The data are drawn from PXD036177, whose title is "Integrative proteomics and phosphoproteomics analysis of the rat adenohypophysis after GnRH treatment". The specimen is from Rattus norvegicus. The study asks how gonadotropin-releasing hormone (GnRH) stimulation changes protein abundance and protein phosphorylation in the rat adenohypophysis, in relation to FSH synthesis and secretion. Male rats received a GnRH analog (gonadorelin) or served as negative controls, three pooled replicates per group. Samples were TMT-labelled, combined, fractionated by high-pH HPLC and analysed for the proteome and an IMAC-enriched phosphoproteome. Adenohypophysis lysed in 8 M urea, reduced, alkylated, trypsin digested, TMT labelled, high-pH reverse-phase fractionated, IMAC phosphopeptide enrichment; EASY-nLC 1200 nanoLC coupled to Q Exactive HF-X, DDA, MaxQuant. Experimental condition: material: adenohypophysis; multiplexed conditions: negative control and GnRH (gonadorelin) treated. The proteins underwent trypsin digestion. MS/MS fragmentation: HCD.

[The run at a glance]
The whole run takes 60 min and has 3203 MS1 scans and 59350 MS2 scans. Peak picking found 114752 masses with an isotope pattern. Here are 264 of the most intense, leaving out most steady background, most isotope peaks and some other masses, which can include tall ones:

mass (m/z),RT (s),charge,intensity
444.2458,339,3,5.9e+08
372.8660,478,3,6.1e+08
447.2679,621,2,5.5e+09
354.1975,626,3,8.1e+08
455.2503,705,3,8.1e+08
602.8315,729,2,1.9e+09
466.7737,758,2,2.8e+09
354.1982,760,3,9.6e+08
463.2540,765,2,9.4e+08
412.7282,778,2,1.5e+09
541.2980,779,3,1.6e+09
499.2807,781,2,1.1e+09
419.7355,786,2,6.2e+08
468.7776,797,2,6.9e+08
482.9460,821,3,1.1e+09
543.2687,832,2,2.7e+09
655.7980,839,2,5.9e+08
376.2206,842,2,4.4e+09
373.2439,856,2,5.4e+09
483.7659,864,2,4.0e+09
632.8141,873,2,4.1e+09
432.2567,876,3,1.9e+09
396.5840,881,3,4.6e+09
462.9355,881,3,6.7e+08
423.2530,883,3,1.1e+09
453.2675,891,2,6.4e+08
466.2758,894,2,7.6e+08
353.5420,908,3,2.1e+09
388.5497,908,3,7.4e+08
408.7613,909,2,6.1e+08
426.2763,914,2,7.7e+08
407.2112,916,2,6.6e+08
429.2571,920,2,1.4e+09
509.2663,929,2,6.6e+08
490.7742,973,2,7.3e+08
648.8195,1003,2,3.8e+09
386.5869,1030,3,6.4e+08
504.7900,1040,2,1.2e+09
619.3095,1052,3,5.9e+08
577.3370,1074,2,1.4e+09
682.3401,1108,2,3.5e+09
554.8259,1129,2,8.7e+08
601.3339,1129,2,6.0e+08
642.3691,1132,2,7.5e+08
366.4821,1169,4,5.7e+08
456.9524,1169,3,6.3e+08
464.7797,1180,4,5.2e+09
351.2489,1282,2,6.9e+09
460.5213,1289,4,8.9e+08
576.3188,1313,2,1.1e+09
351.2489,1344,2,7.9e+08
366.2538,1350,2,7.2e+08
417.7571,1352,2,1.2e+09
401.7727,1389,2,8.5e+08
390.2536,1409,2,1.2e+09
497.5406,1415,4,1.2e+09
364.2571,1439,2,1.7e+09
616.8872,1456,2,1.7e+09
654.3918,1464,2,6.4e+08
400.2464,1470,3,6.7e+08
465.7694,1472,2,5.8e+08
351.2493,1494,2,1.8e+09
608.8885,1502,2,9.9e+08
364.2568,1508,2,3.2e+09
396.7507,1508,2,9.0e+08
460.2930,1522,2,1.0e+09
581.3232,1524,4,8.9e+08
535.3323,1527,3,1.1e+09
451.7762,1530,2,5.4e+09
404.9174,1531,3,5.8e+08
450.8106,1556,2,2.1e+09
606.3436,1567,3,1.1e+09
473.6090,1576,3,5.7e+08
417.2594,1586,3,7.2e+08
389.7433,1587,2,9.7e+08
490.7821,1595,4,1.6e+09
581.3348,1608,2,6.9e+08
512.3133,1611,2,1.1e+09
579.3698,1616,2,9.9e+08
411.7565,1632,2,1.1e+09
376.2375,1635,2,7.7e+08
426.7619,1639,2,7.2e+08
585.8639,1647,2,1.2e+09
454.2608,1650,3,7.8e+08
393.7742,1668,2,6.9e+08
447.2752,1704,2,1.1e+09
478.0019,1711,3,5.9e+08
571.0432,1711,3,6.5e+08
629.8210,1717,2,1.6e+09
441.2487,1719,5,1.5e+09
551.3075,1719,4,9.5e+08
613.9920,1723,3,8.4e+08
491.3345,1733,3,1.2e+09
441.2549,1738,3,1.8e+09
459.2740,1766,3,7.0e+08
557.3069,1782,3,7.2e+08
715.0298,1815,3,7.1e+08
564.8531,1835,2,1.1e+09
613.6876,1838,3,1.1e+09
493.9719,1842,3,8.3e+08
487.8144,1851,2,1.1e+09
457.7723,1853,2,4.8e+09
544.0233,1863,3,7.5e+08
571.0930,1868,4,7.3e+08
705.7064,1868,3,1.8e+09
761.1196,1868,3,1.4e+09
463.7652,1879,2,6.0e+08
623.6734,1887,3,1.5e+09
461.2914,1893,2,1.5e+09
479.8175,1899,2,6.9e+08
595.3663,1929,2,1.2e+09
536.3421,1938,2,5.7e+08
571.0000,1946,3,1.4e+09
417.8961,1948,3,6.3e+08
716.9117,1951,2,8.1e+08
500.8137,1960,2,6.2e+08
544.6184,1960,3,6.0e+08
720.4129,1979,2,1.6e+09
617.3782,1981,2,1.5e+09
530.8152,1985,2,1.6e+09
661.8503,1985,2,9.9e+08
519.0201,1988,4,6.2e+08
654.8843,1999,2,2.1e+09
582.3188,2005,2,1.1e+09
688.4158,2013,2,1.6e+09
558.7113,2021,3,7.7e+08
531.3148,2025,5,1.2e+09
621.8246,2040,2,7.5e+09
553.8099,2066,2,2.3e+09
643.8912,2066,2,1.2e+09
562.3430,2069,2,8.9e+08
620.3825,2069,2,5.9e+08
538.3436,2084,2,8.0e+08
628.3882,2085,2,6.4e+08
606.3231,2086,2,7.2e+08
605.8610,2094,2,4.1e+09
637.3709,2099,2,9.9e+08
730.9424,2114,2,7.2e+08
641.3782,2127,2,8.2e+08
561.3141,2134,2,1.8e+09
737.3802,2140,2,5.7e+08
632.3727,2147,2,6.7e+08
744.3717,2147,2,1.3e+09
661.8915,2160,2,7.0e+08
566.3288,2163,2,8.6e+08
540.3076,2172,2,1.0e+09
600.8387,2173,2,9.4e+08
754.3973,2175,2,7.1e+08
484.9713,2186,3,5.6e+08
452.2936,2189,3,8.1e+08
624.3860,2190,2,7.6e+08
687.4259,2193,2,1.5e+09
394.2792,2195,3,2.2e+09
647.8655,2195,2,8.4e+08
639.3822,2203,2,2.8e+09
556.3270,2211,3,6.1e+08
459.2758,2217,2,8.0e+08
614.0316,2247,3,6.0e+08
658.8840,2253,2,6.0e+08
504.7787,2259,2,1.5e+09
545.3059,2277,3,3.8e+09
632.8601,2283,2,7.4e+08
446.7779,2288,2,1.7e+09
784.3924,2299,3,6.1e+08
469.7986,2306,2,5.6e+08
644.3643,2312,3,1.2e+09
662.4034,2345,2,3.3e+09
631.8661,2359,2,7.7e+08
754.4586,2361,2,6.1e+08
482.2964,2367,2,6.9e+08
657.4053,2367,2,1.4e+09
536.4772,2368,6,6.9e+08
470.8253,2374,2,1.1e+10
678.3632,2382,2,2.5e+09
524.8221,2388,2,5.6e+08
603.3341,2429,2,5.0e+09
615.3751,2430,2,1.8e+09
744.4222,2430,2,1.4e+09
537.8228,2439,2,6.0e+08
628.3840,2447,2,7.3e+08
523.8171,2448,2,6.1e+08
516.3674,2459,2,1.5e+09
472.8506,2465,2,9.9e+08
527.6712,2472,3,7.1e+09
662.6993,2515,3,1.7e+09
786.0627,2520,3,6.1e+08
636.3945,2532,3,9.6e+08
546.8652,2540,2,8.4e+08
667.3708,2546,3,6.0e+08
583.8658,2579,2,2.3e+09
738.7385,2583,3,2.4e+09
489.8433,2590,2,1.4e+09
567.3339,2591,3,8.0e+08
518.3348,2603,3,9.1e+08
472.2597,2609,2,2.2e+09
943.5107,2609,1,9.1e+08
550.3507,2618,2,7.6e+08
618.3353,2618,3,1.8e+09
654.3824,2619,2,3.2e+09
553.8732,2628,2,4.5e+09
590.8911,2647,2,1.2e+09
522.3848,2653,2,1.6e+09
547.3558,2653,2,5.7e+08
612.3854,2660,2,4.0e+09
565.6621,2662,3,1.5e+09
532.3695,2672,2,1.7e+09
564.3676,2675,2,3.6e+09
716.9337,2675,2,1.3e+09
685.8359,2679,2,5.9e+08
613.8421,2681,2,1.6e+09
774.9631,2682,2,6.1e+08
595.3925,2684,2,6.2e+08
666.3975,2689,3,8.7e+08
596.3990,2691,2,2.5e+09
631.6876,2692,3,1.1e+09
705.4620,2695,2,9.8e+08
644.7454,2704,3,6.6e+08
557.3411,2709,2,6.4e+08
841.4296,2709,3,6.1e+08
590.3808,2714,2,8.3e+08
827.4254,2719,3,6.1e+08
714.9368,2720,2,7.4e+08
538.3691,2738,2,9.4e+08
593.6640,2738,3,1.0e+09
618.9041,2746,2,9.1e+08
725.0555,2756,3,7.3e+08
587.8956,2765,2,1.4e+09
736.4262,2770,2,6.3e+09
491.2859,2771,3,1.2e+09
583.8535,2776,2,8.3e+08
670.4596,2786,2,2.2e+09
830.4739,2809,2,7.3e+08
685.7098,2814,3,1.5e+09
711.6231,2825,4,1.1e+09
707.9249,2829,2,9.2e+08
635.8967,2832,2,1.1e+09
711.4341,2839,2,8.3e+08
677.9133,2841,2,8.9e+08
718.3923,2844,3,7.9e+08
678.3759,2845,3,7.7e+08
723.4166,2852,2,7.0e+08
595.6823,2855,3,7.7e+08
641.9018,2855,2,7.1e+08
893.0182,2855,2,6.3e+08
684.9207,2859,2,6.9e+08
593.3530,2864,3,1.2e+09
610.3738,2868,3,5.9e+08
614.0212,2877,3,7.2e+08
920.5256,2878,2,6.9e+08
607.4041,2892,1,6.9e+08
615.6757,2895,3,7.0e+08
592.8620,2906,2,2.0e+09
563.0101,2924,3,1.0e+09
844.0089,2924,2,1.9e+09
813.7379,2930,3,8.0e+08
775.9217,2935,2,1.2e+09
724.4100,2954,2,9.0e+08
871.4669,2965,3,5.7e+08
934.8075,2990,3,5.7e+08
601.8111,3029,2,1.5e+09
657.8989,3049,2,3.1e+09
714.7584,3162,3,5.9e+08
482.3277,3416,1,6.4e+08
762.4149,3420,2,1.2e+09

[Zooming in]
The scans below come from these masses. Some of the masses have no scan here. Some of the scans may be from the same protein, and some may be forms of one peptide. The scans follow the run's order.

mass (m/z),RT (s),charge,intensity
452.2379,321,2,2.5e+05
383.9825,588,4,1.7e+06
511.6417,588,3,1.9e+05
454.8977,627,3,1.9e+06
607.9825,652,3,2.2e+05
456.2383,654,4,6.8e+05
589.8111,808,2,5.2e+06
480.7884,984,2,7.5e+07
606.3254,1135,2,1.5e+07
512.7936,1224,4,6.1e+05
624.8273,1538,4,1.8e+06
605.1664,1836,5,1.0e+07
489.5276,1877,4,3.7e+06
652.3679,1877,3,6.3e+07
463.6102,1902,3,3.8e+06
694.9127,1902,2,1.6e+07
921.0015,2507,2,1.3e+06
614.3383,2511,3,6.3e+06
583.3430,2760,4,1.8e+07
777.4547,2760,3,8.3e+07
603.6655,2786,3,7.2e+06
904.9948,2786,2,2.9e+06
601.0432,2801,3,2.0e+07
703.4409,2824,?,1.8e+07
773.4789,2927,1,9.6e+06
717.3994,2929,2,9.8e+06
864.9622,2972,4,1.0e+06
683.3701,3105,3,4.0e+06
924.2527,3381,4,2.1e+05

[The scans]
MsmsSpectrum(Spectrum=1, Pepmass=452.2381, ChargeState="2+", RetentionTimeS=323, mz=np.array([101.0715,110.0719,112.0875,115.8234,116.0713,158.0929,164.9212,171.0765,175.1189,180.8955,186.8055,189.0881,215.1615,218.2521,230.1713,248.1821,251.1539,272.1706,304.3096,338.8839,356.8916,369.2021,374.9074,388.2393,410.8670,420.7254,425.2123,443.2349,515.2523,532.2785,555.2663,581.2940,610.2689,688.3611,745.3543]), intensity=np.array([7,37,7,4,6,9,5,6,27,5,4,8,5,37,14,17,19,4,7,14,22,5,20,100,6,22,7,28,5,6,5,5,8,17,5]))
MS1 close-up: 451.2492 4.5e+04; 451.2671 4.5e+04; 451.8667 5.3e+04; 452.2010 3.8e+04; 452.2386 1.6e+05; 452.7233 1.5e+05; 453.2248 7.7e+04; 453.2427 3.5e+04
Peak identities: none made
Best hit: not identified

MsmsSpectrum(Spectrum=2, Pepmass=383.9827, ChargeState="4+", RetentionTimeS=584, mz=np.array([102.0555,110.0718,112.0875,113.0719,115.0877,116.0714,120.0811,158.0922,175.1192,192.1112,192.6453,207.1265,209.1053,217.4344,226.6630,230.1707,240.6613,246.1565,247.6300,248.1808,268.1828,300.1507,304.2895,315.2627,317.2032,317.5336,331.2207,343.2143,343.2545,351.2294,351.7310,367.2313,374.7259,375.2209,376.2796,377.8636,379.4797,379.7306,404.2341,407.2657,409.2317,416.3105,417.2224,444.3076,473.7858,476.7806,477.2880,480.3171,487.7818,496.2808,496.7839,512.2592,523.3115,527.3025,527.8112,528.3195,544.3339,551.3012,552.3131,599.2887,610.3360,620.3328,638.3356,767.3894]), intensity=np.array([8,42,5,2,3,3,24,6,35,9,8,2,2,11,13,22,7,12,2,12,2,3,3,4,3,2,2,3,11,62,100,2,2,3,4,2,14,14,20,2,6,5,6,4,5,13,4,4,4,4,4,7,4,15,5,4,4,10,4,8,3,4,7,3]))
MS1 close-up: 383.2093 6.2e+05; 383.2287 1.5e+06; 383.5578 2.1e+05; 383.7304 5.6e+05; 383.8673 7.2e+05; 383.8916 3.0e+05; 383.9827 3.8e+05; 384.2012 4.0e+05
Peak identities: 175.1192 is y1, 409.2317 is y3, 476.7806 is y6(2+), 527.3025 is y7(2+), 343.2545 is b1, 480.3171 is b2, 240.6613 is b2(2+), 158.0922 is y1-NH3, 315.2627 is a1, 379.4797 is prec-H2O(4+), 544.3339 is internal GEK[TMT6plex], 102.0555 is immonium E, 110.0718 is immonium H, 112.0875 is immonium R-NH3, 230.1707 is intact tag, 379.7306 is prec-H2O(4+) isotope
Best hit: [TMT6plex]-IHTGEK[TMT6plex]PHR (98%)
Protein: Zinc finger protein 612 (Predicted), isoform CRA_a (Zfp612_predicted, A6IZ50)

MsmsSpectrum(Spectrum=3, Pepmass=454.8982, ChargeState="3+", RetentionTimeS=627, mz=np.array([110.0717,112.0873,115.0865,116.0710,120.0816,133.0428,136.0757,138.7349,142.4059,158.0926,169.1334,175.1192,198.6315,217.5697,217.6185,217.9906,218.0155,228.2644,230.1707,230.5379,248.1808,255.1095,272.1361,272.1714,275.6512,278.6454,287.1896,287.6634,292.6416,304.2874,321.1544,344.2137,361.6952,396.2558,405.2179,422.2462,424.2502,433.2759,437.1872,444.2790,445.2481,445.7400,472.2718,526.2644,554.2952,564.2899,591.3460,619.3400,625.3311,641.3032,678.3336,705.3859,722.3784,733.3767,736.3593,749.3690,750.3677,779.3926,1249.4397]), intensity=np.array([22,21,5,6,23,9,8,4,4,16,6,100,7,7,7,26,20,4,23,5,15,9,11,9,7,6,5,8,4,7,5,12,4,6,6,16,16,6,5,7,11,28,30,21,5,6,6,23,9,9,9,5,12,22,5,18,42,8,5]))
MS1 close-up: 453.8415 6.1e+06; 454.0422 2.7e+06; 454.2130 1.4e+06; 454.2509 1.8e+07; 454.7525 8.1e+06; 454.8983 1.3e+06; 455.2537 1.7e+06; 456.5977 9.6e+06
Peak identities: 175.1192 is y1, 526.2644 is y4, 625.3311 is y5, 722.3784 is y6, 361.6952 is y6(2+), 779.3926 is y7, 287.1896 is b1, 424.2502 is b2, 292.6416 is b3(2+), 641.3032 is b4, 321.1544 is b4(2+), 158.0926 is y1-NH3, 396.2558 is a2, 110.0717 is immonium H, 112.0873 is immonium R-NH3, 133.0428 is immonium C(cam), 136.0757 is immonium Y, 230.1707 is intact tag
Best hit: [TMT6plex]-GHC[Carbamidomethyl]GPVYSTR (99%)
Protein: TATA-box binding protein associated factor 5 like 1 (Taf5l1, A0ABK0M2M1)

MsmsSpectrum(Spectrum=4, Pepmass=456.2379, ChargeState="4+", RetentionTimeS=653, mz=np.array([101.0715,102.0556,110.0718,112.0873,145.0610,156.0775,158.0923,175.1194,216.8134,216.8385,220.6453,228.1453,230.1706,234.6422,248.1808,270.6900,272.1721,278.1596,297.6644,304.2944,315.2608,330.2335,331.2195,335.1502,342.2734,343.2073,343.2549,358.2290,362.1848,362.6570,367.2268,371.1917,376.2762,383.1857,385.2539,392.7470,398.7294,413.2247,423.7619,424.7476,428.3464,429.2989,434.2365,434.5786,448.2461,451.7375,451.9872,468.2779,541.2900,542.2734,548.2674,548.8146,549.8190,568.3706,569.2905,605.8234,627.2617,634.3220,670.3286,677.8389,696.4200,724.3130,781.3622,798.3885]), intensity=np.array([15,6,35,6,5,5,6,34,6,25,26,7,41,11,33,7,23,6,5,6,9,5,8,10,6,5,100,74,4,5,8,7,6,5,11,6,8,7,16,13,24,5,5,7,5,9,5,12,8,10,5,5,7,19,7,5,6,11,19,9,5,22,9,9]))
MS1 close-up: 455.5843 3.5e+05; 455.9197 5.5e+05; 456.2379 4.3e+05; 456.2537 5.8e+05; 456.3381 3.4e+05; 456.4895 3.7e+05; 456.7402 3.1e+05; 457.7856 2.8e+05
Peak identities: 175.1194 is y1, 335.1502 is y2, 627.2617 is y4, 724.3130 is y5, 362.6570 is y5(2+), 541.2900 is y6(2+), 634.3220 is y8(2+), 677.8389 is y9(2+), 331.2195 is b1, 468.2779 is b2, 234.6422 is b2(2+), 278.1596 is b3(2+), 371.1917 is b5(2+), 549.8190 is b6(2+), 158.0923 is y1-NH3, 297.6644 is b4-H2O(2+), 362.1848 is b5-H2O(2+), 451.7375 is prec-H2O(4+), 451.9872 is prec-NH3(4+), 102.0556 is immonium E, 110.0718 is immonium H, 112.0873 is immonium R-NH3, 230.1706 is intact tag
Best hit: [TMT6plex]-THSGEK[TMT6plex]PYEC[Carbamidomethyl]R (99%)
Protein: a variant or close relative of Zinc finger protein 612 (Predicted), isoform CRA_a (Zfp612_predicted, A6IZ50)
Looks chimeric with: [TMT6plex]-QPLQQETHR (3+, m/z 455.92): 413.2247 is y3, 542.2734 is y4, 568.3706 is b3, 670.3286 is y5, 798.3885 is y6

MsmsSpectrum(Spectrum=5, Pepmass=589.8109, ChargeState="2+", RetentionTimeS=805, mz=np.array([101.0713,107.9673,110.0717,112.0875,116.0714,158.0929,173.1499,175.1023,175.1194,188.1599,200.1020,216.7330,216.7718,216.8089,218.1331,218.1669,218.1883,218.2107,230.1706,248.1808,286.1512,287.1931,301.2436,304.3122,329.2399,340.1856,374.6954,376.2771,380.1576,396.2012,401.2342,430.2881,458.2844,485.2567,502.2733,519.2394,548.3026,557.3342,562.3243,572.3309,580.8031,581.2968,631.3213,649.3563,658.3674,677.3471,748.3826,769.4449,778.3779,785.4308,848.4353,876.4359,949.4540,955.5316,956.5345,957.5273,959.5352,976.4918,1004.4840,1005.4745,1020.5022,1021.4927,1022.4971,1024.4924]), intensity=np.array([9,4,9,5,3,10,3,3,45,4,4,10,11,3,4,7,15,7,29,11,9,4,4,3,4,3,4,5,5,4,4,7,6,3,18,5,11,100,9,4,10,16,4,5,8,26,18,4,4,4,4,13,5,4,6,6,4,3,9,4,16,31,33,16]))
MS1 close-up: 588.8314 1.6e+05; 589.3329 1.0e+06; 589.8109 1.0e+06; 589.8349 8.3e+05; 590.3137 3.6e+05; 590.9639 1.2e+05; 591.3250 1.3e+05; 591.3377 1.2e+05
Peak identities: 175.1194 is y1, 502.2733 is y4, 631.3213 is y5, 778.3779 is y6, 287.1931 is b1, 401.2342 is b2, 548.3026 is b3, 677.3471 is b4, 748.3826 is b5, 876.4359 is b6, 1004.4840 is b7, 158.0929 is y1-NH3, 286.1512 is y2-NH3, 580.8031 is prec-H2O(2+), 581.2968 is prec-NH3(2+), 101.0713 is immonium Q, 112.0875 is immonium R-NH3, 230.1706 is intact tag
Best hit: [TMT6plex]-GNFEAQQR (99%)
Protein: Hermansky-Pudlak syndrome 5 protein homolog (Saa4, Q7TMC3)

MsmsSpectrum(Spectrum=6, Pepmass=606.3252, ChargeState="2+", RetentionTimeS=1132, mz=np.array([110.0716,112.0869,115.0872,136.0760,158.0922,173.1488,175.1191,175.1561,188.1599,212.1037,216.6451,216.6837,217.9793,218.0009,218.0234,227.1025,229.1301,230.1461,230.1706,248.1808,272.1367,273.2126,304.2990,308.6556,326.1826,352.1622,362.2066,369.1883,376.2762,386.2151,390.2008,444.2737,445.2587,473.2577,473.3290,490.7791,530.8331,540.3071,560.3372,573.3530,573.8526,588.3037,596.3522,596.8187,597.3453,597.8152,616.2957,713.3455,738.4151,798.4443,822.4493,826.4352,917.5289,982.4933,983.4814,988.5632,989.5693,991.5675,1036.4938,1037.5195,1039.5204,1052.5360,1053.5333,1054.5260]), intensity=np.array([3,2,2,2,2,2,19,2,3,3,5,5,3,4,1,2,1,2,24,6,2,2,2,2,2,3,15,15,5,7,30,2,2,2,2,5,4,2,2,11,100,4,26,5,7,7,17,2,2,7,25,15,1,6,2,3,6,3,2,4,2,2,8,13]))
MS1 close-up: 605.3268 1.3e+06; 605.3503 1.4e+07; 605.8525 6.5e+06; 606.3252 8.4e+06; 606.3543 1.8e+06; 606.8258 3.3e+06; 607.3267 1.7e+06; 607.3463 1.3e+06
Peak identities: 175.1191 is y1, 386.2151 is y3, 596.3522 is y5, 822.4493 is y7, 390.2008 is b1, 616.2957 is b3, 713.3455 is b4, 826.4352 is b5, 1037.5195 is b7, 158.0922 is y1-NH3, 272.1367 is y2-NH3, 369.1883 is y3-NH3, 362.2066 is a1, 588.3037 is a3, 798.4443 is a5, 597.8152 is prec-NH3(2+), 112.0869 is immonium R-NH3, 230.1706 is intact tag
Best hit: [TMT6plex]-C[Carbamidomethyl]PEPIPNR (95%)
Protein: Choline/ethanolamine kinase (Chkb, O54783)

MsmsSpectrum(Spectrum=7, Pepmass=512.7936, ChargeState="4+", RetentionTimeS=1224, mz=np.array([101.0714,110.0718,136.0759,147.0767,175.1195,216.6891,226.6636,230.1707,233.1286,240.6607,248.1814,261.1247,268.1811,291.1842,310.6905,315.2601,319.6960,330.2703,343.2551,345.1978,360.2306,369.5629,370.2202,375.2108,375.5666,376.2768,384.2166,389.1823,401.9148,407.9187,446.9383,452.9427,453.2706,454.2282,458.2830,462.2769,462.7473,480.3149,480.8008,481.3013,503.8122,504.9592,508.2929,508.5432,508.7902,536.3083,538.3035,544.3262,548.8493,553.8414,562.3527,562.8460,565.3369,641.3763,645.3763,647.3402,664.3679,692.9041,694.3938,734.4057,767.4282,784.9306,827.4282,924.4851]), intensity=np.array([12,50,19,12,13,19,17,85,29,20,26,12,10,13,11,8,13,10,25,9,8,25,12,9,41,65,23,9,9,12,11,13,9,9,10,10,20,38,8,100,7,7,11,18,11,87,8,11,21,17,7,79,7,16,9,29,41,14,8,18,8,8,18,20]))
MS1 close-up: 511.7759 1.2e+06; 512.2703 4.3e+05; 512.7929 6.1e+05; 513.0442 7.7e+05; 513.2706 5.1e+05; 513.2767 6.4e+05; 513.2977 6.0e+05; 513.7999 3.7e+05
Peak identities: 376.2768 is y1, 536.3083 is y2, 664.3679 is y3, 827.4282 is y4, 924.4851 is y5, 462.7473 is y5(2+), 641.3763 is y6(2+), 734.4057 is y8(2+), 784.9306 is y9(2+), 343.2551 is b1, 480.3149 is b2, 240.6607 is b2(2+), 291.1842 is b3(2+), 319.6960 is b4(2+), 767.4282 is b5, 384.2166 is b5(2+), 562.8460 is b6(2+), 375.5666 is b6(3+), 407.9187 is b7(3+), 692.9041 is b8(2+), 462.2769 is b8(3+), 504.9592 is b9(3+), 647.3402 is y3-NH3, 454.2282 is y5-NH3(2+), 310.6905 is b4-H2O(2+), 375.2108 is b5-H2O(2+), 553.8414 is b6-H2O(2+), 315.2601 is a1, 508.2929 is prec-H2O(4+), 508.5432 is prec-NH3(4+), 233.1286 is internal PY-CO, 261.1247 is internal PY, 389.1823 is internal PYQ, 645.3763 is internal TGEK[TMT6plex], 101.0714 is immonium Q, 110.0718 is immonium H, 136.0759 is immonium Y, 230.1707 is intact tag, 508.7902 is prec-NH3(4+) isotope
Best hit: [TMT6plex]-IHTGEK[TMT6plex]PYQC[Carbamidomethyl]K[TMT6plex] (99%)
Protein: Zinc finger protein 612 (Predicted), isoform CRA_a (Zfp612_predicted, A6IZ50)

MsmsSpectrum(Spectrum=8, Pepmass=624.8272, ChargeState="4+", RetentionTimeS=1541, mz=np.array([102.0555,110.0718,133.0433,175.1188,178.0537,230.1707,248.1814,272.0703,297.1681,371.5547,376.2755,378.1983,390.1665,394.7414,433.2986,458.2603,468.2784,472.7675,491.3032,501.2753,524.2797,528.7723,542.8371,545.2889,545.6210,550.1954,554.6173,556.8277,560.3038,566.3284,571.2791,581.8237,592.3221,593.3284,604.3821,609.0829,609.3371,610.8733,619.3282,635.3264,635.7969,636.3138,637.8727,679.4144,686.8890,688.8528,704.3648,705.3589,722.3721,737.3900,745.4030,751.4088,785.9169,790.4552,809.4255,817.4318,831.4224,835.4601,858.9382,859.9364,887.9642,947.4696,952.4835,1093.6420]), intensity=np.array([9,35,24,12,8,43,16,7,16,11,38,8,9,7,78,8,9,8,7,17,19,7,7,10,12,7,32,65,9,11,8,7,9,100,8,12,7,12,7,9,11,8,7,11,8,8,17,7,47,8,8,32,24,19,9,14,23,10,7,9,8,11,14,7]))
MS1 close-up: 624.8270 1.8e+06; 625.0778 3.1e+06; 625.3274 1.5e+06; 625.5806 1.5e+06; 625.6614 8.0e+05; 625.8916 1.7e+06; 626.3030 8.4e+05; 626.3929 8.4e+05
Peak identities: 376.2755 is y1, 433.2986 is y2, 593.3284 is y3, 297.1681 is y3(2+), 722.3721 is y4, 835.4601 is y5, 468.2784 is b2, 378.1983 is b5(2+), 556.8277 is b6(2+), 371.5547 is b6(3+), 686.8890 is b8(2+), 458.2603 is b8(3+), 751.4088 is b9(2+), 501.2753 is b9(3+), 831.4224 is b10(2+), 554.6173 is b10(3+), 887.9642 is b11(2+), 952.4835 is b12(2+), 635.3264 is b12(3+), 704.3648 is y4-H2O, 390.1665 is internal PYE, 550.1954 is internal PYEC[Carbamidomethyl], 102.0555 is immonium E, 110.0718 is immonium H, 133.0433 is immonium C(cam), 230.1707 is intact tag
Best hit: [TMT6plex]-THTGEK[TMT6plex]PYEC[Carbamidomethyl]LEC[Carbamidomethyl]GK[TMT6plex] (50%); alternatively [TMT6plex]-THTGEK[TMT6plex]PYEC[Carbamidomethyl]IEC[Carbamidomethyl]GK[TMT6plex] (50%)
Leucine and isoleucine cannot be told apart here.
Protein: a variant or close relative of Zinc finger protein 612 (Predicted), isoform CRA_a (Zfp612_predicted, A6IZ50)

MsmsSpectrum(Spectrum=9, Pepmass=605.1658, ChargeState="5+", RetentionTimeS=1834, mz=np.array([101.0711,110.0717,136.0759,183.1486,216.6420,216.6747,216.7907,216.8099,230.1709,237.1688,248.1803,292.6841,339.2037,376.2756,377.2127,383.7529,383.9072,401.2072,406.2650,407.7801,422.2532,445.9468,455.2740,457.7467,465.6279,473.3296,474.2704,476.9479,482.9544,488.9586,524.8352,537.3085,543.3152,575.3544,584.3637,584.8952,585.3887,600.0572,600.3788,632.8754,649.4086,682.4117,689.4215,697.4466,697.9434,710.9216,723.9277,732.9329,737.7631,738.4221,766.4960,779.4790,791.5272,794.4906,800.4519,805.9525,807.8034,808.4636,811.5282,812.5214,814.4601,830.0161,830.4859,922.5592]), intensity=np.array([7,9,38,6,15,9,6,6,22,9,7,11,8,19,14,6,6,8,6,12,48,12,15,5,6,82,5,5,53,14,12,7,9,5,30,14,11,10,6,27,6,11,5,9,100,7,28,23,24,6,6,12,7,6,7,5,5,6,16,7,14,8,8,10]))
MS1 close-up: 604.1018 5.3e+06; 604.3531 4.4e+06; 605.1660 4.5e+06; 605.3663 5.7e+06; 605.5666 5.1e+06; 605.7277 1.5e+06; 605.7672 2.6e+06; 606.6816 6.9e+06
Peak identities: 376.2756 is y1, 473.3296 is y2, 237.1688 is y2(2+), 811.5282 is y5, 406.2650 is y5(2+), 584.8952 is y6(2+), 649.4086 is y7(2+), 697.9434 is y8(2+), 465.6279 is y8(3+), 779.4790 is y9(2+), 407.7801 is b3(2+), 524.8352 is b5(2+), 575.3544 is b6(2+), 383.9072 is b6(3+), 632.8754 is b7(2+), 422.2532 is b7(3+), 682.4117 is b8(2+), 455.2740 is b8(3+), 732.9329 is b9(2+), 488.9586 is b9(3+), 814.4601 is b10(2+), 543.3152 is b10(3+), 737.7631 is b13(3+), 807.8034 is b15(3+), 584.3637 is y3-NH3, 292.6841 is y3-NH3(2+), 697.4466 is y4-NH3, 794.4906 is y5-NH3, 689.4215 is y8-NH3(2+), 723.9277 is b9-H2O(2+), 805.9525 is b10-NH3(2+), 339.2037 is internal PLQ, 922.5592 is internal PEK[TMT6plex]PLQ, 101.0711 is immonium Q, 110.0717 is immonium H, 136.0759 is immonium Y, 230.1709 is intact tag
Best hit: [TMT6plex]-VQK[TMT6plex]PHTDVTYPEK[TMT6plex]PLQPK[TMT6plex] (99%)
Protein: NADH:ubiquinone oxidoreductase subunit V3 (Ndufv3, G3V644)

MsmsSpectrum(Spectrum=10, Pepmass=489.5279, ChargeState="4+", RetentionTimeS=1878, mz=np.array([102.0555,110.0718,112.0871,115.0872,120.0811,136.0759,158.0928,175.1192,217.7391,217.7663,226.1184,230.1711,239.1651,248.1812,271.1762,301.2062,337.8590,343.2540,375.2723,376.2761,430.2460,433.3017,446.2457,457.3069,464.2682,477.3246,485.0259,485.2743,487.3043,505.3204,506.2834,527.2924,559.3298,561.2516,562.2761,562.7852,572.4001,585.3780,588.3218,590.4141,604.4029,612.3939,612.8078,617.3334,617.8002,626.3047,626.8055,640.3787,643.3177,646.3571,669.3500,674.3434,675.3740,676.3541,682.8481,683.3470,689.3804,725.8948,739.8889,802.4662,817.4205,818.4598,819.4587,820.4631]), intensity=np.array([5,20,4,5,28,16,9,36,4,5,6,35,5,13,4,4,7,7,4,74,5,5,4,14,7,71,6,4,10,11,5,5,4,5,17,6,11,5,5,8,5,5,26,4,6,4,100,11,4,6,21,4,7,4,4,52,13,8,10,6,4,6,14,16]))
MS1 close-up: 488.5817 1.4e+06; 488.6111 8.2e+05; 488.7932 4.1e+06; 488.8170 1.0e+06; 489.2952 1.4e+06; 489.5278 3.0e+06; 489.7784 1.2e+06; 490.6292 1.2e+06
Peak identities: 376.2761 is y1, 477.3246 is y2, 239.1651 is y2(2+), 590.4141 is y3, 301.2062 is b1, 430.2460 is b2, 588.3218 is b4, 689.3804 is b5, 562.2761 is b8(2+), 626.8055 is b9(2+), 683.3470 is b10(2+), 739.8889 is b11(2+), 572.4001 is y3-H2O, 675.3740 is y9-H2O(2+), 617.8002 is b9-H2O(2+), 674.3434 is b10-H2O(2+), 485.0259 is prec-H2O(4+), 485.2743 is prec-NH3(4+), 102.0555 is immonium E, 112.0871 is immonium R-NH3, 136.0759 is immonium Y, 230.1711 is intact tag
Best hit: [TMT6plex]-AEGTTYRDELLTK[TMT6plex] (99%)
Protein: AP-3 complex subunit delta-1 (Ap3d1, F7F0K5)

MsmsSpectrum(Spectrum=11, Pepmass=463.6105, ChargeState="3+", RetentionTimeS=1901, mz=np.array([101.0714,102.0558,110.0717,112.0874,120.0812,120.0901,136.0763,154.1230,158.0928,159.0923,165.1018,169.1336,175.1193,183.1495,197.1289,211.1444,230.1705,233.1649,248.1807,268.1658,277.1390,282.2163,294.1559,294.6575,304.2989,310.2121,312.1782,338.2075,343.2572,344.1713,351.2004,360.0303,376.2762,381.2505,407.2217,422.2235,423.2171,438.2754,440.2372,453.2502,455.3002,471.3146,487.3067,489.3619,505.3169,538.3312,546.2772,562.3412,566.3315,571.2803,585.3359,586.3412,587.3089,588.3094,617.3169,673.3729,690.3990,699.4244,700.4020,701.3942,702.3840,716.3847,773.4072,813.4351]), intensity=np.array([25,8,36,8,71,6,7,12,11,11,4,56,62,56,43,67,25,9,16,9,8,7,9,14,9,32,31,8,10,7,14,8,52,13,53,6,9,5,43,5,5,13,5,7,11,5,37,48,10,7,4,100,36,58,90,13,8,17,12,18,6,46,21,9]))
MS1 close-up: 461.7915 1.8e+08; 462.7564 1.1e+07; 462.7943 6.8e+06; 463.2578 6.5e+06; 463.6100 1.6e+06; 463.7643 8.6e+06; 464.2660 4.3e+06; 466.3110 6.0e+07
Peak identities: 376.2762 is y1, 505.3169 is y2, 562.3412 is y3, 690.3990 is y4, 343.2572 is b1, 471.3146 is b2, 586.3412 is b3, 699.4244 is b4, 487.3067 is y2-H2O, 673.3729 is y4-NH3, 101.0714 is immonium Q, 102.0558 is immonium E, 230.1705 is intact tag
Best hit: [TMT6plex]-LQDLQGEK[TMT6plex] (99%)
Protein: Protein diaphanous homolog 1 (Diaph1, F1M775)

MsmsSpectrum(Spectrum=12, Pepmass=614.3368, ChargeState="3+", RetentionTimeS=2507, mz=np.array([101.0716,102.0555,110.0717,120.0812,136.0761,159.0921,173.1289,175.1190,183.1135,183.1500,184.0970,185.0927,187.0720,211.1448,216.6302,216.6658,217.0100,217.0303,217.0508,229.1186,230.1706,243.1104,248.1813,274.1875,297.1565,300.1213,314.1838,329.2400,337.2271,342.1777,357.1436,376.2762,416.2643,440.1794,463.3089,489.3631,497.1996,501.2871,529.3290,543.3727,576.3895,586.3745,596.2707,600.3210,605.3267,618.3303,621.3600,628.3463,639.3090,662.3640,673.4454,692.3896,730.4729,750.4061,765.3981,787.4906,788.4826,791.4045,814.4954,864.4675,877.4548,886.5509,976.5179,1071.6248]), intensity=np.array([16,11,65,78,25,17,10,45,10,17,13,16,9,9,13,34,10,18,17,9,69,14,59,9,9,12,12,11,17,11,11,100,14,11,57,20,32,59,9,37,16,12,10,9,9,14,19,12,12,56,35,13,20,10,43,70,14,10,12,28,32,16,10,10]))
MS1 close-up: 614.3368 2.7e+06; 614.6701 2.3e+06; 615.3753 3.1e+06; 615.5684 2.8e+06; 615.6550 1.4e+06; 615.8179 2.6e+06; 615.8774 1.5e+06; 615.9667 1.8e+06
Peak identities: 376.2762 is y1, 463.3089 is y2, 576.3895 is y3, 673.4454 is y4, 337.2271 is y4(2+), 730.4729 is y5, 787.4906 is y6, 886.5509 is y7, 1071.6248 is y10, 864.4675 is y18(2+), 185.0927 is b2, 300.1213 is b3, 357.1436 is b4, 440.1794 is b5-H2O, 497.1996 is b6-H2O, 596.2707 is b7-H2O, 243.1104 is internal GGGA, 230.1706 is intact tag
Best hit: [Acetyl]-AADGTGVVGGGAVGGPLSK[TMT6plex] (99%)
Protein: Choline/ethanolamine kinase (Chkb, O54783)

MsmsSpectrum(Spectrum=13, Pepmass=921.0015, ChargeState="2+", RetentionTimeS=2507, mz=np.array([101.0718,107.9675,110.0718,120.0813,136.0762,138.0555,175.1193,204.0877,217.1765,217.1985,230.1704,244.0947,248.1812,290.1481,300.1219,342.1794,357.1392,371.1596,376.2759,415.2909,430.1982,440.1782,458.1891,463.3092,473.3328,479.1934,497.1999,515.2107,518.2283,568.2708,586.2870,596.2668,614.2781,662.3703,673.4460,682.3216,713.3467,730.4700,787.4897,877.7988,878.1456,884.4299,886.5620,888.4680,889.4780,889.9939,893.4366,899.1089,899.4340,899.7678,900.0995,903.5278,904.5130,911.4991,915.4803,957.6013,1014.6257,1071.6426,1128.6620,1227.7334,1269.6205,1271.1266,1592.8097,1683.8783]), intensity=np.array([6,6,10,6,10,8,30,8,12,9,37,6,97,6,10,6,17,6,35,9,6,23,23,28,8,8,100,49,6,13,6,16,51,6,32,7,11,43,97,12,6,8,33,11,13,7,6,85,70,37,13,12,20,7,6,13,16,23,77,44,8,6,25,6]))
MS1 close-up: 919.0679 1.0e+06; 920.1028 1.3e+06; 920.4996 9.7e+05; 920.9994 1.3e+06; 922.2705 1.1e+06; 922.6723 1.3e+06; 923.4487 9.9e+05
The same neutral mass as scan 12, in a different charge state and at about the same time. The peaks in common include that scan's b4, y1, y2, y4, y5, y6, y7 and y10.
Peak identities: 376.2759 is y1, 463.3092 is y2, 673.4460 is y4, 730.4700 is y5, 787.4897 is y6, 886.5620 is y7, 957.6013 is y8, 1014.6257 is y9, 1071.6426 is y10, 1128.6620 is y11, 1227.7334 is y12, 300.1219 is b3, 357.1392 is b4, 458.1891 is b5, 515.2107 is b6, 614.2781 is b7, 713.3467 is b8, 440.1782 is b5-H2O, 497.1999 is b6-H2O, 596.2668 is b7-H2O, 430.1982 is a5, 586.2870 is a7, 244.0947 is internal ADG, 230.1704 is intact tag
Best hit: [Acetyl]-AADGTGVVGGGAVGGPLSK[TMT6plex] (99%)
Protein: Choline/ethanolamine kinase (Chkb, O54783)

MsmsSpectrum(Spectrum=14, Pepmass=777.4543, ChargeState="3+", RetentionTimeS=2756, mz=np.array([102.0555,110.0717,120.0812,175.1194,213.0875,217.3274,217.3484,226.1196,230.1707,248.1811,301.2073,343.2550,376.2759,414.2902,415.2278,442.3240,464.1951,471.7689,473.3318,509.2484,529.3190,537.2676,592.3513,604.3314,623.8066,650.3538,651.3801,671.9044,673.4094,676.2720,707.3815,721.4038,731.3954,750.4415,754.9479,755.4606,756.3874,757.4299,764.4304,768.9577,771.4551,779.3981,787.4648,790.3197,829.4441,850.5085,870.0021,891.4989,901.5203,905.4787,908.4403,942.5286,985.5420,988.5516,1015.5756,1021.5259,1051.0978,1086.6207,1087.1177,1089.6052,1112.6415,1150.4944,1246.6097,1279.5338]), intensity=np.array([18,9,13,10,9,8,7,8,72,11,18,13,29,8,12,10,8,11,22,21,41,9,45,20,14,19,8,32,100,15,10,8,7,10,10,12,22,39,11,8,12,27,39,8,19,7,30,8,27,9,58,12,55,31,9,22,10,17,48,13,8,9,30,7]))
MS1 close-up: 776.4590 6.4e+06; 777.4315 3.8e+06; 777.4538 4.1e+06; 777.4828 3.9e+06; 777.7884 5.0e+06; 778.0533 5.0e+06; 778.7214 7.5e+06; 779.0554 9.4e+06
Peak identities: 376.2759 is y1, 592.3513 is y3, 707.3815 is y4, 891.4989 is y6, 988.5516 is y7, 673.4094 is y8(2+), 787.4648 is y10(2+), 901.5203 is y12(2+), 1015.5756 is y14(2+), 301.2073 is b1, 414.2902 is b2, 529.3190 is b3, 757.4299 is b5, 985.5420 is b7, 671.9044 is b8(2+), 870.0021 is b12(2+), 771.4551 is prec-H2O(3+), 102.0555 is immonium E, 230.1707 is intact tag
Best hit: [TMT6plex]-ALDIDLDK[TMT6plex]PLADSEK[TMT6plex] (99%)
Protein: AP-3 complex subunit delta-1 (Ap3d1, F7F0K5)

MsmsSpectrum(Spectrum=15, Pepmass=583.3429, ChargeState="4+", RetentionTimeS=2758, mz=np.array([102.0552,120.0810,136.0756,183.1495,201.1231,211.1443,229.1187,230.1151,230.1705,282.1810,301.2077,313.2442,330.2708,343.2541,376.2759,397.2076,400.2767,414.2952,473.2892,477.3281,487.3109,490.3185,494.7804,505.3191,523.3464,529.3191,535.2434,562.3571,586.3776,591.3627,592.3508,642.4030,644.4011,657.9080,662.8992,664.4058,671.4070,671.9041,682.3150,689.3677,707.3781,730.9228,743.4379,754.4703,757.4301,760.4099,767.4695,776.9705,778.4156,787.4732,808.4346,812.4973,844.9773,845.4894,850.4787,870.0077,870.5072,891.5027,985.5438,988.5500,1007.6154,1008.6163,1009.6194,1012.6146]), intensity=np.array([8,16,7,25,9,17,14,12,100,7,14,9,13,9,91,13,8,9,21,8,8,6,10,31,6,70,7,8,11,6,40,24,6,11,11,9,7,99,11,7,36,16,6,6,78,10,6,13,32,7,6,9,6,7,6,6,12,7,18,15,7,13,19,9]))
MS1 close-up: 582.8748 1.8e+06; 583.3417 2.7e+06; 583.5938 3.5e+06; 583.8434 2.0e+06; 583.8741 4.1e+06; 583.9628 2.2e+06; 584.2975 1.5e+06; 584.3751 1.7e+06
Same neutral mass as scan 14, in a different charge state and at about the same time. The peaks in common include scan 14's b7, b8(2+), b12(2+), y1, y3, y4, y6 and y7.
Peak identities: 376.2759 is y1, 505.3191 is y2, 592.3508 is y3, 707.3781 is y4, 778.4156 is y5, 891.5027 is y6, 988.5500 is y7, 494.7804 is y7(2+), 730.9228 is y9(2+), 844.9773 is y11(2+), 301.2077 is b1, 414.2952 is b2, 529.3191 is b3, 642.4030 is b4, 757.4301 is b5, 870.5072 is b6, 985.5438 is b7, 671.9041 is b8(2+), 776.9705 is b10(2+), 812.4973 is b11(2+), 870.0077 is b12(2+), 487.3109 is y2-H2O, 689.3677 is y4-H2O, 760.4099 is y5-H2O, 664.4058 is y8-H2O(2+), 662.8992 is b8-H2O(2+), 183.1495 is internal PL-CO, 201.1231 is internal LD-CO, 211.1443 is internal PL, 229.1187 is internal LD, 282.1810 is internal PLA, 397.2076 is internal PLAD, 473.2892 is internal DK[TMT6plex], 586.3776 is internal LDK[TMT6plex], 102.0552 is immonium E, 230.1705 is intact tag
Best hit: [TMT6plex]-ALDIDLDK[TMT6plex]PLADSEK[TMT6plex] (99%)
Protein: AP-3 complex subunit delta-1 (Ap3d1, F7F0K5)

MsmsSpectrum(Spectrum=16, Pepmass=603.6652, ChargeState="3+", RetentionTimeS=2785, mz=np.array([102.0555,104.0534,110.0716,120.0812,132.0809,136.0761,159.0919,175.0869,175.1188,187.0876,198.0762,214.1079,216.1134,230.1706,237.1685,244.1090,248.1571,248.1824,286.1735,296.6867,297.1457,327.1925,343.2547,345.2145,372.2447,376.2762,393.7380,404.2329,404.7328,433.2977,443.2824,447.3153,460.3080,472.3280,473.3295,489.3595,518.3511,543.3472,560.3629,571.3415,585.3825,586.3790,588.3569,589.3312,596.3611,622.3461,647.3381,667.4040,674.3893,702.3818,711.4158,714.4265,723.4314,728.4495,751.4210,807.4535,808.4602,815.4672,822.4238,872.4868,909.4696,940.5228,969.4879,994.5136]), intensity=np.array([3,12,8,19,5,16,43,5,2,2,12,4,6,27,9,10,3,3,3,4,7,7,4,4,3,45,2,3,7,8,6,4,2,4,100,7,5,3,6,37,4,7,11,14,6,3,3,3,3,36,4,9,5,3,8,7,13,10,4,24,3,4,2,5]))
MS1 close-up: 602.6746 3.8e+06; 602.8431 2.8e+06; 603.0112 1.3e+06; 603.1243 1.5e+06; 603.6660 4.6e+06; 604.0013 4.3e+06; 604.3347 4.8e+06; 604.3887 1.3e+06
Peak identities: 376.2762 is y1, 473.3295 is y2, 237.1685 is y2(2+), 588.3569 is y3, 751.4210 is y4, 994.5136 is y6, 372.2447 is b2, 443.2824 is b3, 571.3415 is b4, 702.3818 is b5, 815.4672 is b6, 872.4868 is b7, 543.3472 is a4, 674.3893 is a5, 216.1134 is internal GW-CO, 244.1090 is internal GW, 104.0534 is immonium M, 136.0761 is immonium Y, 159.0919 is immonium W, 230.1706 is intact tag
Best hit: [TMT6plex]-AAAQMIGWYDPK[TMT6plex] (99%)
Protein: Arginine--tRNA ligase, cytoplasmic (Rars1, P40329)

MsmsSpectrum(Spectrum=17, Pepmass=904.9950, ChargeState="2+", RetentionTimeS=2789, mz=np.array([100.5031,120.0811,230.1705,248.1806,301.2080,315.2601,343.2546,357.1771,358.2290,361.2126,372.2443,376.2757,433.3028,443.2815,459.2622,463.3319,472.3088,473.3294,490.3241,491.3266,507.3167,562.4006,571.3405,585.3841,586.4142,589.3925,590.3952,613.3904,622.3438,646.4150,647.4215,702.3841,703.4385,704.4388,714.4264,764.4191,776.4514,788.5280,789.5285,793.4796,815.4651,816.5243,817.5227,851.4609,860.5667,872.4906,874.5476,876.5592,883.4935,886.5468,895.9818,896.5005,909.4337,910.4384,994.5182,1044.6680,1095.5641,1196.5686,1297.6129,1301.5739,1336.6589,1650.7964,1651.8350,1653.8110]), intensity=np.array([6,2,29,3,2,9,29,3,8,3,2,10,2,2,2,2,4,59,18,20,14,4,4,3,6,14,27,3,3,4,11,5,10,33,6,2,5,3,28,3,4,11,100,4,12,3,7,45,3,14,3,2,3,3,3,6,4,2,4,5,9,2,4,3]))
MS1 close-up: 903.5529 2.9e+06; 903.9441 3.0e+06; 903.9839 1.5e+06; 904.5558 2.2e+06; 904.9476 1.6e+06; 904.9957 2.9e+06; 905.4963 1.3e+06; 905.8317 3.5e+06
Same neutral mass as scan 16, at another charge and at about the same time. Shared peaks include that scan's b3, b4, b5, b6, b7, y1, y2 and y6.
Peak identities: 376.2757 is y1, 473.3294 is y2, 994.5182 is y6, 301.2080 is b1, 372.2443 is b2, 443.2815 is b3, 571.3405 is b4, 702.3841 is b5, 815.4651 is b6, 872.4906 is b7, 1336.6589 is b10, 895.9818 is prec-H2O(2+), 230.1705 is intact tag
Best hit: [TMT6plex]-AAAQMIGWYDPK[TMT6plex] (99%)
Protein: Arginine--tRNA ligase, cytoplasmic (Rars1, P40329)

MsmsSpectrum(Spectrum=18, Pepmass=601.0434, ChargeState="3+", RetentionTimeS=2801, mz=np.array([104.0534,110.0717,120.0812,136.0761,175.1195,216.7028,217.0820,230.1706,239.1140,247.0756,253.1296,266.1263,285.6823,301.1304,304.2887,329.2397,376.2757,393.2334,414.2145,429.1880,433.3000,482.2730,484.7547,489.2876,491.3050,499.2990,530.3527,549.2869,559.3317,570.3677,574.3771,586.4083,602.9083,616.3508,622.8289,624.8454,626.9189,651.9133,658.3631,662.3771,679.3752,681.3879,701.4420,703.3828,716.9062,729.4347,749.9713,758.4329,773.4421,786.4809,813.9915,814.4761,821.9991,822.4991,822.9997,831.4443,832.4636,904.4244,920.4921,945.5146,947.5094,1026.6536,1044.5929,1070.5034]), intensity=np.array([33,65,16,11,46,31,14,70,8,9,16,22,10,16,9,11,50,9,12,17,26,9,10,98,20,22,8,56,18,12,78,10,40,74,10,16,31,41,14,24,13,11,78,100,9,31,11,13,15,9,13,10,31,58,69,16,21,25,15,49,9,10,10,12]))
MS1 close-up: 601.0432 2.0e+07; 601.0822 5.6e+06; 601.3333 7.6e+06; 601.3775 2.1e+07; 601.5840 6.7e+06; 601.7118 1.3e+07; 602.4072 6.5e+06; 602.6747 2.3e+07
Peak identities: 175.1195 is y1, 499.2990 is y4, 1026.6536 is y7, 570.3677 is y8(2+), 626.9189 is y9(2+), 549.2869 is b3, 662.3771 is b4, 832.4636 is b6, 651.9133 is b8(2+), 749.9713 is b10(2+), 813.9915 is b11(2+), 482.2730 is y4-NH3, 814.4761 is b6-H2O, 120.0812 is immonium F, 230.1706 is intact tag
Best hit: [TMT6plex]-GFDILGIK[TMT6plex]PVQR (99%)
Protein: Arginine--tRNA ligase, cytoplasmic (Rars1, P40329)
Looks chimeric with: [TMT6plex]-VTEGLTDVILYHQPDDK[TMT6plex] (4+, m/z 601.08): 376.2757 is y1, 491.3050 is y2, 559.3317 is b3, 616.3508 is b4, 703.3828 is y4, 729.4347 is b5, 831.4443 is y5, 945.5146 is b7

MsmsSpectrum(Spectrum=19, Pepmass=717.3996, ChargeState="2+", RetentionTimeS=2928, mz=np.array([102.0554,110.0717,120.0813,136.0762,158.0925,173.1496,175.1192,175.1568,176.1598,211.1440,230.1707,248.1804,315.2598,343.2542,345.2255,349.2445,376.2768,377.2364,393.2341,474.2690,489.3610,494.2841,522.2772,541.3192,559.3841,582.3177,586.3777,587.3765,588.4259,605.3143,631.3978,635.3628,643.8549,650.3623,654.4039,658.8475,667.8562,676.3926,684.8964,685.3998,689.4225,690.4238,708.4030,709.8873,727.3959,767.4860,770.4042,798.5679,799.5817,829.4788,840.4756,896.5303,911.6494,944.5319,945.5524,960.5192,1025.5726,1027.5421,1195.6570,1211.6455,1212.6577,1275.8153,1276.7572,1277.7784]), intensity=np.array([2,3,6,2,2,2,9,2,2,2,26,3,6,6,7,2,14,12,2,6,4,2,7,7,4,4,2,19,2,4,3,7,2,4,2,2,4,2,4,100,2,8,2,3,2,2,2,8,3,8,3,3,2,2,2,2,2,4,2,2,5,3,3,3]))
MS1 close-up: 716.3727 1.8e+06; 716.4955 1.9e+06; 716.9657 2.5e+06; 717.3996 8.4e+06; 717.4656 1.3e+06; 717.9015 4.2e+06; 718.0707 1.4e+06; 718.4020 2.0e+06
Peak identities: 175.1192 is y1, 345.2255 is y3, 474.2690 is y4, 829.4788 is y7, 343.2542 is b1, 605.3143 is b3, 960.5192 is b6, 158.0925 is y1-NH3, 1027.5421 is y9-CH4SO, 541.3192 is b3-CH4SO, 654.4039 is b4-CH4SO, 767.4860 is b5-CH4SO, 896.5303 is b6-CH4SO, 1025.5726 is b7-CH4SO, 315.2598 is a1, 685.3998 is prec-CH4SO(2+), 102.0554 is immonium E, 230.1707 is intact tag
Best hit: [TMT6plex]-LM[Oxidation]DLLEEGLR (90%)
Protein: Arginine--tRNA ligase, cytoplasmic (Rars1, P40329)

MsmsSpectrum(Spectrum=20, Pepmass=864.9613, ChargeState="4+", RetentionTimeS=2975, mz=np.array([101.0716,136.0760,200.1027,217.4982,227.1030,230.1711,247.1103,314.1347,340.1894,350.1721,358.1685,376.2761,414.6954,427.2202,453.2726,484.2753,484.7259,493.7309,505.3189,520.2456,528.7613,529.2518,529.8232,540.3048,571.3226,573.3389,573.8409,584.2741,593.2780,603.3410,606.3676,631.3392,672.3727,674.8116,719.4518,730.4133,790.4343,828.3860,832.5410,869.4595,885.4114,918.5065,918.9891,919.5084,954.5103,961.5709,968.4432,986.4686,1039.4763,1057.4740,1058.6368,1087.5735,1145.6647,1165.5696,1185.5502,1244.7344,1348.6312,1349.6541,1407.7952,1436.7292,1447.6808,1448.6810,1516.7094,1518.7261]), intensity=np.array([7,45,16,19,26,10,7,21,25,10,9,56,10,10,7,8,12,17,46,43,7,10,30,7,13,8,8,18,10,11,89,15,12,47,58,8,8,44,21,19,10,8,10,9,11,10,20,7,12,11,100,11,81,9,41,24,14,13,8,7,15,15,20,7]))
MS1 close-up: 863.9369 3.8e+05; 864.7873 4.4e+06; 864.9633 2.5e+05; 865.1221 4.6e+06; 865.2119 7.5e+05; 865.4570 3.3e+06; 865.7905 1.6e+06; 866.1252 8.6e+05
Peak identities: 571.3226 is y5, 672.3727 is y6, 918.5065 is y8, 1165.5696 is y10, 1436.7292 is y13, 790.4343 is b10(2+), 869.4595 is b12(2+), 918.9891 is b13(2+), 954.5103 is b14(2+), 101.0716 is immonium Q, 136.0760 is immonium Y, 230.1711 is intact tag, 919.5084 is y8 isotope
Best hit: [TMT6plex]-K[TMT6plex]DLSSPSQYDTGVALTGLSC[Carbamidomethyl]FVTPDLAR (90%)
Protein: AP-3 complex subunit delta-1 (Ap3d1, F7F0K5)

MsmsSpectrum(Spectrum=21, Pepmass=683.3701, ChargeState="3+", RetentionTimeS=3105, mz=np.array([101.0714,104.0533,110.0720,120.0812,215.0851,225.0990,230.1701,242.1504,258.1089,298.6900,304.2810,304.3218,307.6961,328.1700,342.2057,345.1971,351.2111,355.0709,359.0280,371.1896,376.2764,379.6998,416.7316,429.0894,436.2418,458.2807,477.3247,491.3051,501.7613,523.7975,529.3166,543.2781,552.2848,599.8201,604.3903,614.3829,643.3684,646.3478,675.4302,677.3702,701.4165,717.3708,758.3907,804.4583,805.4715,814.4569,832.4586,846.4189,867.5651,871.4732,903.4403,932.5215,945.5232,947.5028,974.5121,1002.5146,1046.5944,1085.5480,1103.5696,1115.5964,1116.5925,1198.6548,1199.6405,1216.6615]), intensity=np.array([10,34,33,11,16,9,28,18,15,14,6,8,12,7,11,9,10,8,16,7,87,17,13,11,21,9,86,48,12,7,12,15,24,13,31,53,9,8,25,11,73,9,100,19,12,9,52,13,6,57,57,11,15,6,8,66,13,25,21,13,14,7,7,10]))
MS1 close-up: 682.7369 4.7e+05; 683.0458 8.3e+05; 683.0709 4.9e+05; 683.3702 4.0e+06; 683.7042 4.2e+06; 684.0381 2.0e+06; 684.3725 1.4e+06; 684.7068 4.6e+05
Peak identities: 376.2764 is y1, 477.3247 is y2, 614.3829 is y3, 307.6961 is y3(2+), 701.4165 is y4, 351.2111 is y4(2+), 832.4586 is y5, 416.7316 is y5(2+), 1046.5944 is y7, 523.7975 is y7(2+), 345.1971 is b1, 458.2807 is b2, 529.3166 is b3, 643.3684 is b4, 758.3907 is b5, 871.4732 is b6, 1002.5146 is b7, 1103.5696 is b8, 298.6900 is y3-H2O(2+), 342.2057 is y4-H2O(2+), 1085.5480 is b8-H2O, 677.3702 is prec-H2O(3+), 225.0990 is internal SH, 104.0533 is immonium M, 110.0720 is immonium H, 230.1701 is intact tag
Best hit: [TMT6plex]-DLANDIMTLMSHTK[TMT6plex] (99%)
Protein: AP-3 complex subunit delta-1 (Ap3d1, F7F0K5)

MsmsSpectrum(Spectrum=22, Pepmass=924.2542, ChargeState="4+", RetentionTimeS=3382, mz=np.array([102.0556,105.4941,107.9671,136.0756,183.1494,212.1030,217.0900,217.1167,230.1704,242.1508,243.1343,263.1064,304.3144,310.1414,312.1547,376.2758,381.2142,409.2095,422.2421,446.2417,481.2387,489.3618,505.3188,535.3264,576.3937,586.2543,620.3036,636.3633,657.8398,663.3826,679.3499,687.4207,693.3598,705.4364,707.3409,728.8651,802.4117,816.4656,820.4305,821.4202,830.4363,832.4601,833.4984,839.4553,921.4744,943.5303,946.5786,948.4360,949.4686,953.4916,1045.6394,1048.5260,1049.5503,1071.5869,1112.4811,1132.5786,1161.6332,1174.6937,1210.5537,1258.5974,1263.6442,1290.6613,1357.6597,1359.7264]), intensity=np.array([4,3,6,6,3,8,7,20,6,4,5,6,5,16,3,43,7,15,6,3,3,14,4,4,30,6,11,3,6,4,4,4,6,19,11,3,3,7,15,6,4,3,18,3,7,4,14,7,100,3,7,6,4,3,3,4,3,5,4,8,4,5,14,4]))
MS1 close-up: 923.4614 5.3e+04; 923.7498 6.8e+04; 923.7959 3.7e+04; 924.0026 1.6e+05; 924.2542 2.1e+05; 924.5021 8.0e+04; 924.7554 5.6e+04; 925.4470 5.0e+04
Peak identities: 376.2758 is y1, 489.3618 is y2, 576.3937 is y3, 705.4364 is y4, 833.4984 is y5, 946.5786 is y6, 1045.6394 is y7, 1174.6937 is y8, 446.2417 is b2, 620.3036 is b4, 707.3409 is b5, 820.4305 is b6, 949.4686 is b7, 1258.5974 is b10, 1357.6597 is b11, 687.4207 is y4-H2O, 816.4656 is y5-NH3, 802.4117 is b6-H2O, 679.3499 is a5, 921.4744 is a7, 212.1030 is internal PN, 242.1508 is internal LQ, 243.1343 is internal LE, 310.1414 is internal PPD, 312.1547 is internal PDV, 409.2095 is internal PPDV, 422.2421 is internal PNPI, 535.3264 is internal PNPIL, 663.3826 is internal PNPILQ, 102.0556 is immonium E, 230.1704 is intact tag
Best hit: [TMT6plex]-SESSSLEPPDVPNPILQNEAALEVLQESIK[TMT6plex] via the M+2 peak (95%)
Protein: TATA-box binding protein associated factor 5 like 1 (Taf5l1, A0ABK0M2M1)

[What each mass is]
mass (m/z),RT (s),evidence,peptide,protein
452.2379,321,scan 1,unlabelled,-
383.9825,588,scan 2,[TMT6plex]-IHTGEK[TMT6plex]PHR,"Zinc finger protein 612 (Predicted), isoform CRA_a (A6IZ50)"
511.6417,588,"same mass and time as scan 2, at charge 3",[TMT6plex]-IHTGEK[TMT6plex]PHR,"Zinc finger protein 612 (Predicted), isoform CRA_a (A6IZ50)"
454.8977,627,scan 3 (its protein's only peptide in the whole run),[TMT6plex]-GHC[Carbamidomethyl]GPVYSTR,Taf5l1 (rests on one peptide)
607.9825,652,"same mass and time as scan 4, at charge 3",[TMT6plex]-THSGEK[TMT6plex]PYEC[Carbamidomethyl]R,"a variant or close relative of Zinc finger protein 612 (Predicted), isoform CRA_a (A6IZ50)"
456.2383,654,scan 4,[TMT6plex]-THSGEK[TMT6plex]PYEC[Carbamidomethyl]R,"a variant or close relative of Zinc finger protein 612 (Predicted), isoform CRA_a (A6IZ50)"
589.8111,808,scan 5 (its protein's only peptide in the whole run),[TMT6plex]-GNFEAQQR,Saa4 (rests on one peptide)
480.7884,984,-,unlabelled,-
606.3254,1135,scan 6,[TMT6plex]-C[Carbamidomethyl]PEPIPNR,Chkb
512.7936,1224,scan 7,[TMT6plex]-IHTGEK[TMT6plex]PYQC[Carbamidomethyl]K[TMT6plex],"Zinc finger protein 612 (Predicted), isoform CRA_a (A6IZ50)"
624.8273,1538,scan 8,[TMT6plex]-THTGEK[TMT6plex]PYEC[Carbamidomethyl]LEC[Carbamidomethyl]GK[TMT6plex] (I or L uncertain),"a variant or close relative of Zinc finger protein 612 (Predicted), isoform CRA_a (A6IZ50)"
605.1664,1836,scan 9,[TMT6plex]-VQK[TMT6plex]PHTDVTYPEK[TMT6plex]PLQPK[TMT6plex],Ndufv3
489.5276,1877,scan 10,[TMT6plex]-AEGTTYRDELLTK[TMT6plex],Ap3d1
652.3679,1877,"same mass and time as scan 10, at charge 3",[TMT6plex]-AEGTTYRDELLTK[TMT6plex],Ap3d1
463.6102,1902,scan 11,[TMT6plex]-LQDLQGEK[TMT6plex],Diaph1
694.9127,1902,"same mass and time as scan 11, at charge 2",[TMT6plex]-LQDLQGEK[TMT6plex],Diaph1
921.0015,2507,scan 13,[Acetyl]-AADGTGVVGGGAVGGPLSK[TMT6plex],Chkb
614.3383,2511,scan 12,[Acetyl]-AADGTGVVGGGAVGGPLSK[TMT6plex],Chkb
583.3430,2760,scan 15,[TMT6plex]-ALDIDLDK[TMT6plex]PLADSEK[TMT6plex],Ap3d1
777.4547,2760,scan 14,[TMT6plex]-ALDIDLDK[TMT6plex]PLADSEK[TMT6plex],Ap3d1
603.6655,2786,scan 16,[TMT6plex]-AAAQMIGWYDPK[TMT6plex],Rars1
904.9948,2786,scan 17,[TMT6plex]-AAAQMIGWYDPK[TMT6plex],Rars1
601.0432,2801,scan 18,[TMT6plex]-GFDILGIK[TMT6plex]PVQR,Rars1
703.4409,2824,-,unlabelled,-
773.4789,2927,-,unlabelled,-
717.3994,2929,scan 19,[TMT6plex]-LM[Oxidation]DLLEEGLR,Rars1
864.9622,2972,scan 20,[TMT6plex]-K[TMT6plex]DLSSPSQYDTGVALTGLSC[Carbamidomethyl]FVTPDLAR,Ap3d1
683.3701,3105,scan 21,[TMT6plex]-DLANDIMTLMSHTK[TMT6plex],Ap3d1
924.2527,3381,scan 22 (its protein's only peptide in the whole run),[TMT6plex]-SESSSLEPPDVPNPILQNEAALEVLQESIK[TMT6plex] via the M+2 peak,Taf5l1 (rests on one peptide)

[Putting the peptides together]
- Scans 2, 4, 7 and 8: 4 peptides of Zinc finger protein 612 (Predicted), isoform CRA_a (Zfp612_predicted, A6IZ50) or of its close relatives.
- Scans 3 and 22: 2 peptides of TATA-box binding protein associated factor 5 like 1 (Taf5l1, A0ABK0M2M1). These scans cover residues 335-364 and 457-466 of its 706 residues.
- Scans 6, 12 and 13: 2 peptides of Choline/ethanolamine kinase (Chkb, O54783). These scans cover residues 2-20 and 28-35 of its 394 residues.
- Scans 10, 14, 15, 20 and 21: 4 peptides of AP-3 complex subunit delta-1 (Ap3d1, F7F0K5). These scans cover residues 118-159, 387-399 and 797-811 of its 1204 residues.
- Scans 16, 17, 18 and 19: 3 peptides of Arginine--tRNA ligase, cytoplasmic (Rars1, P40329). These scans cover residues 421-432, 462-471 and 648-659 of its 660 residues.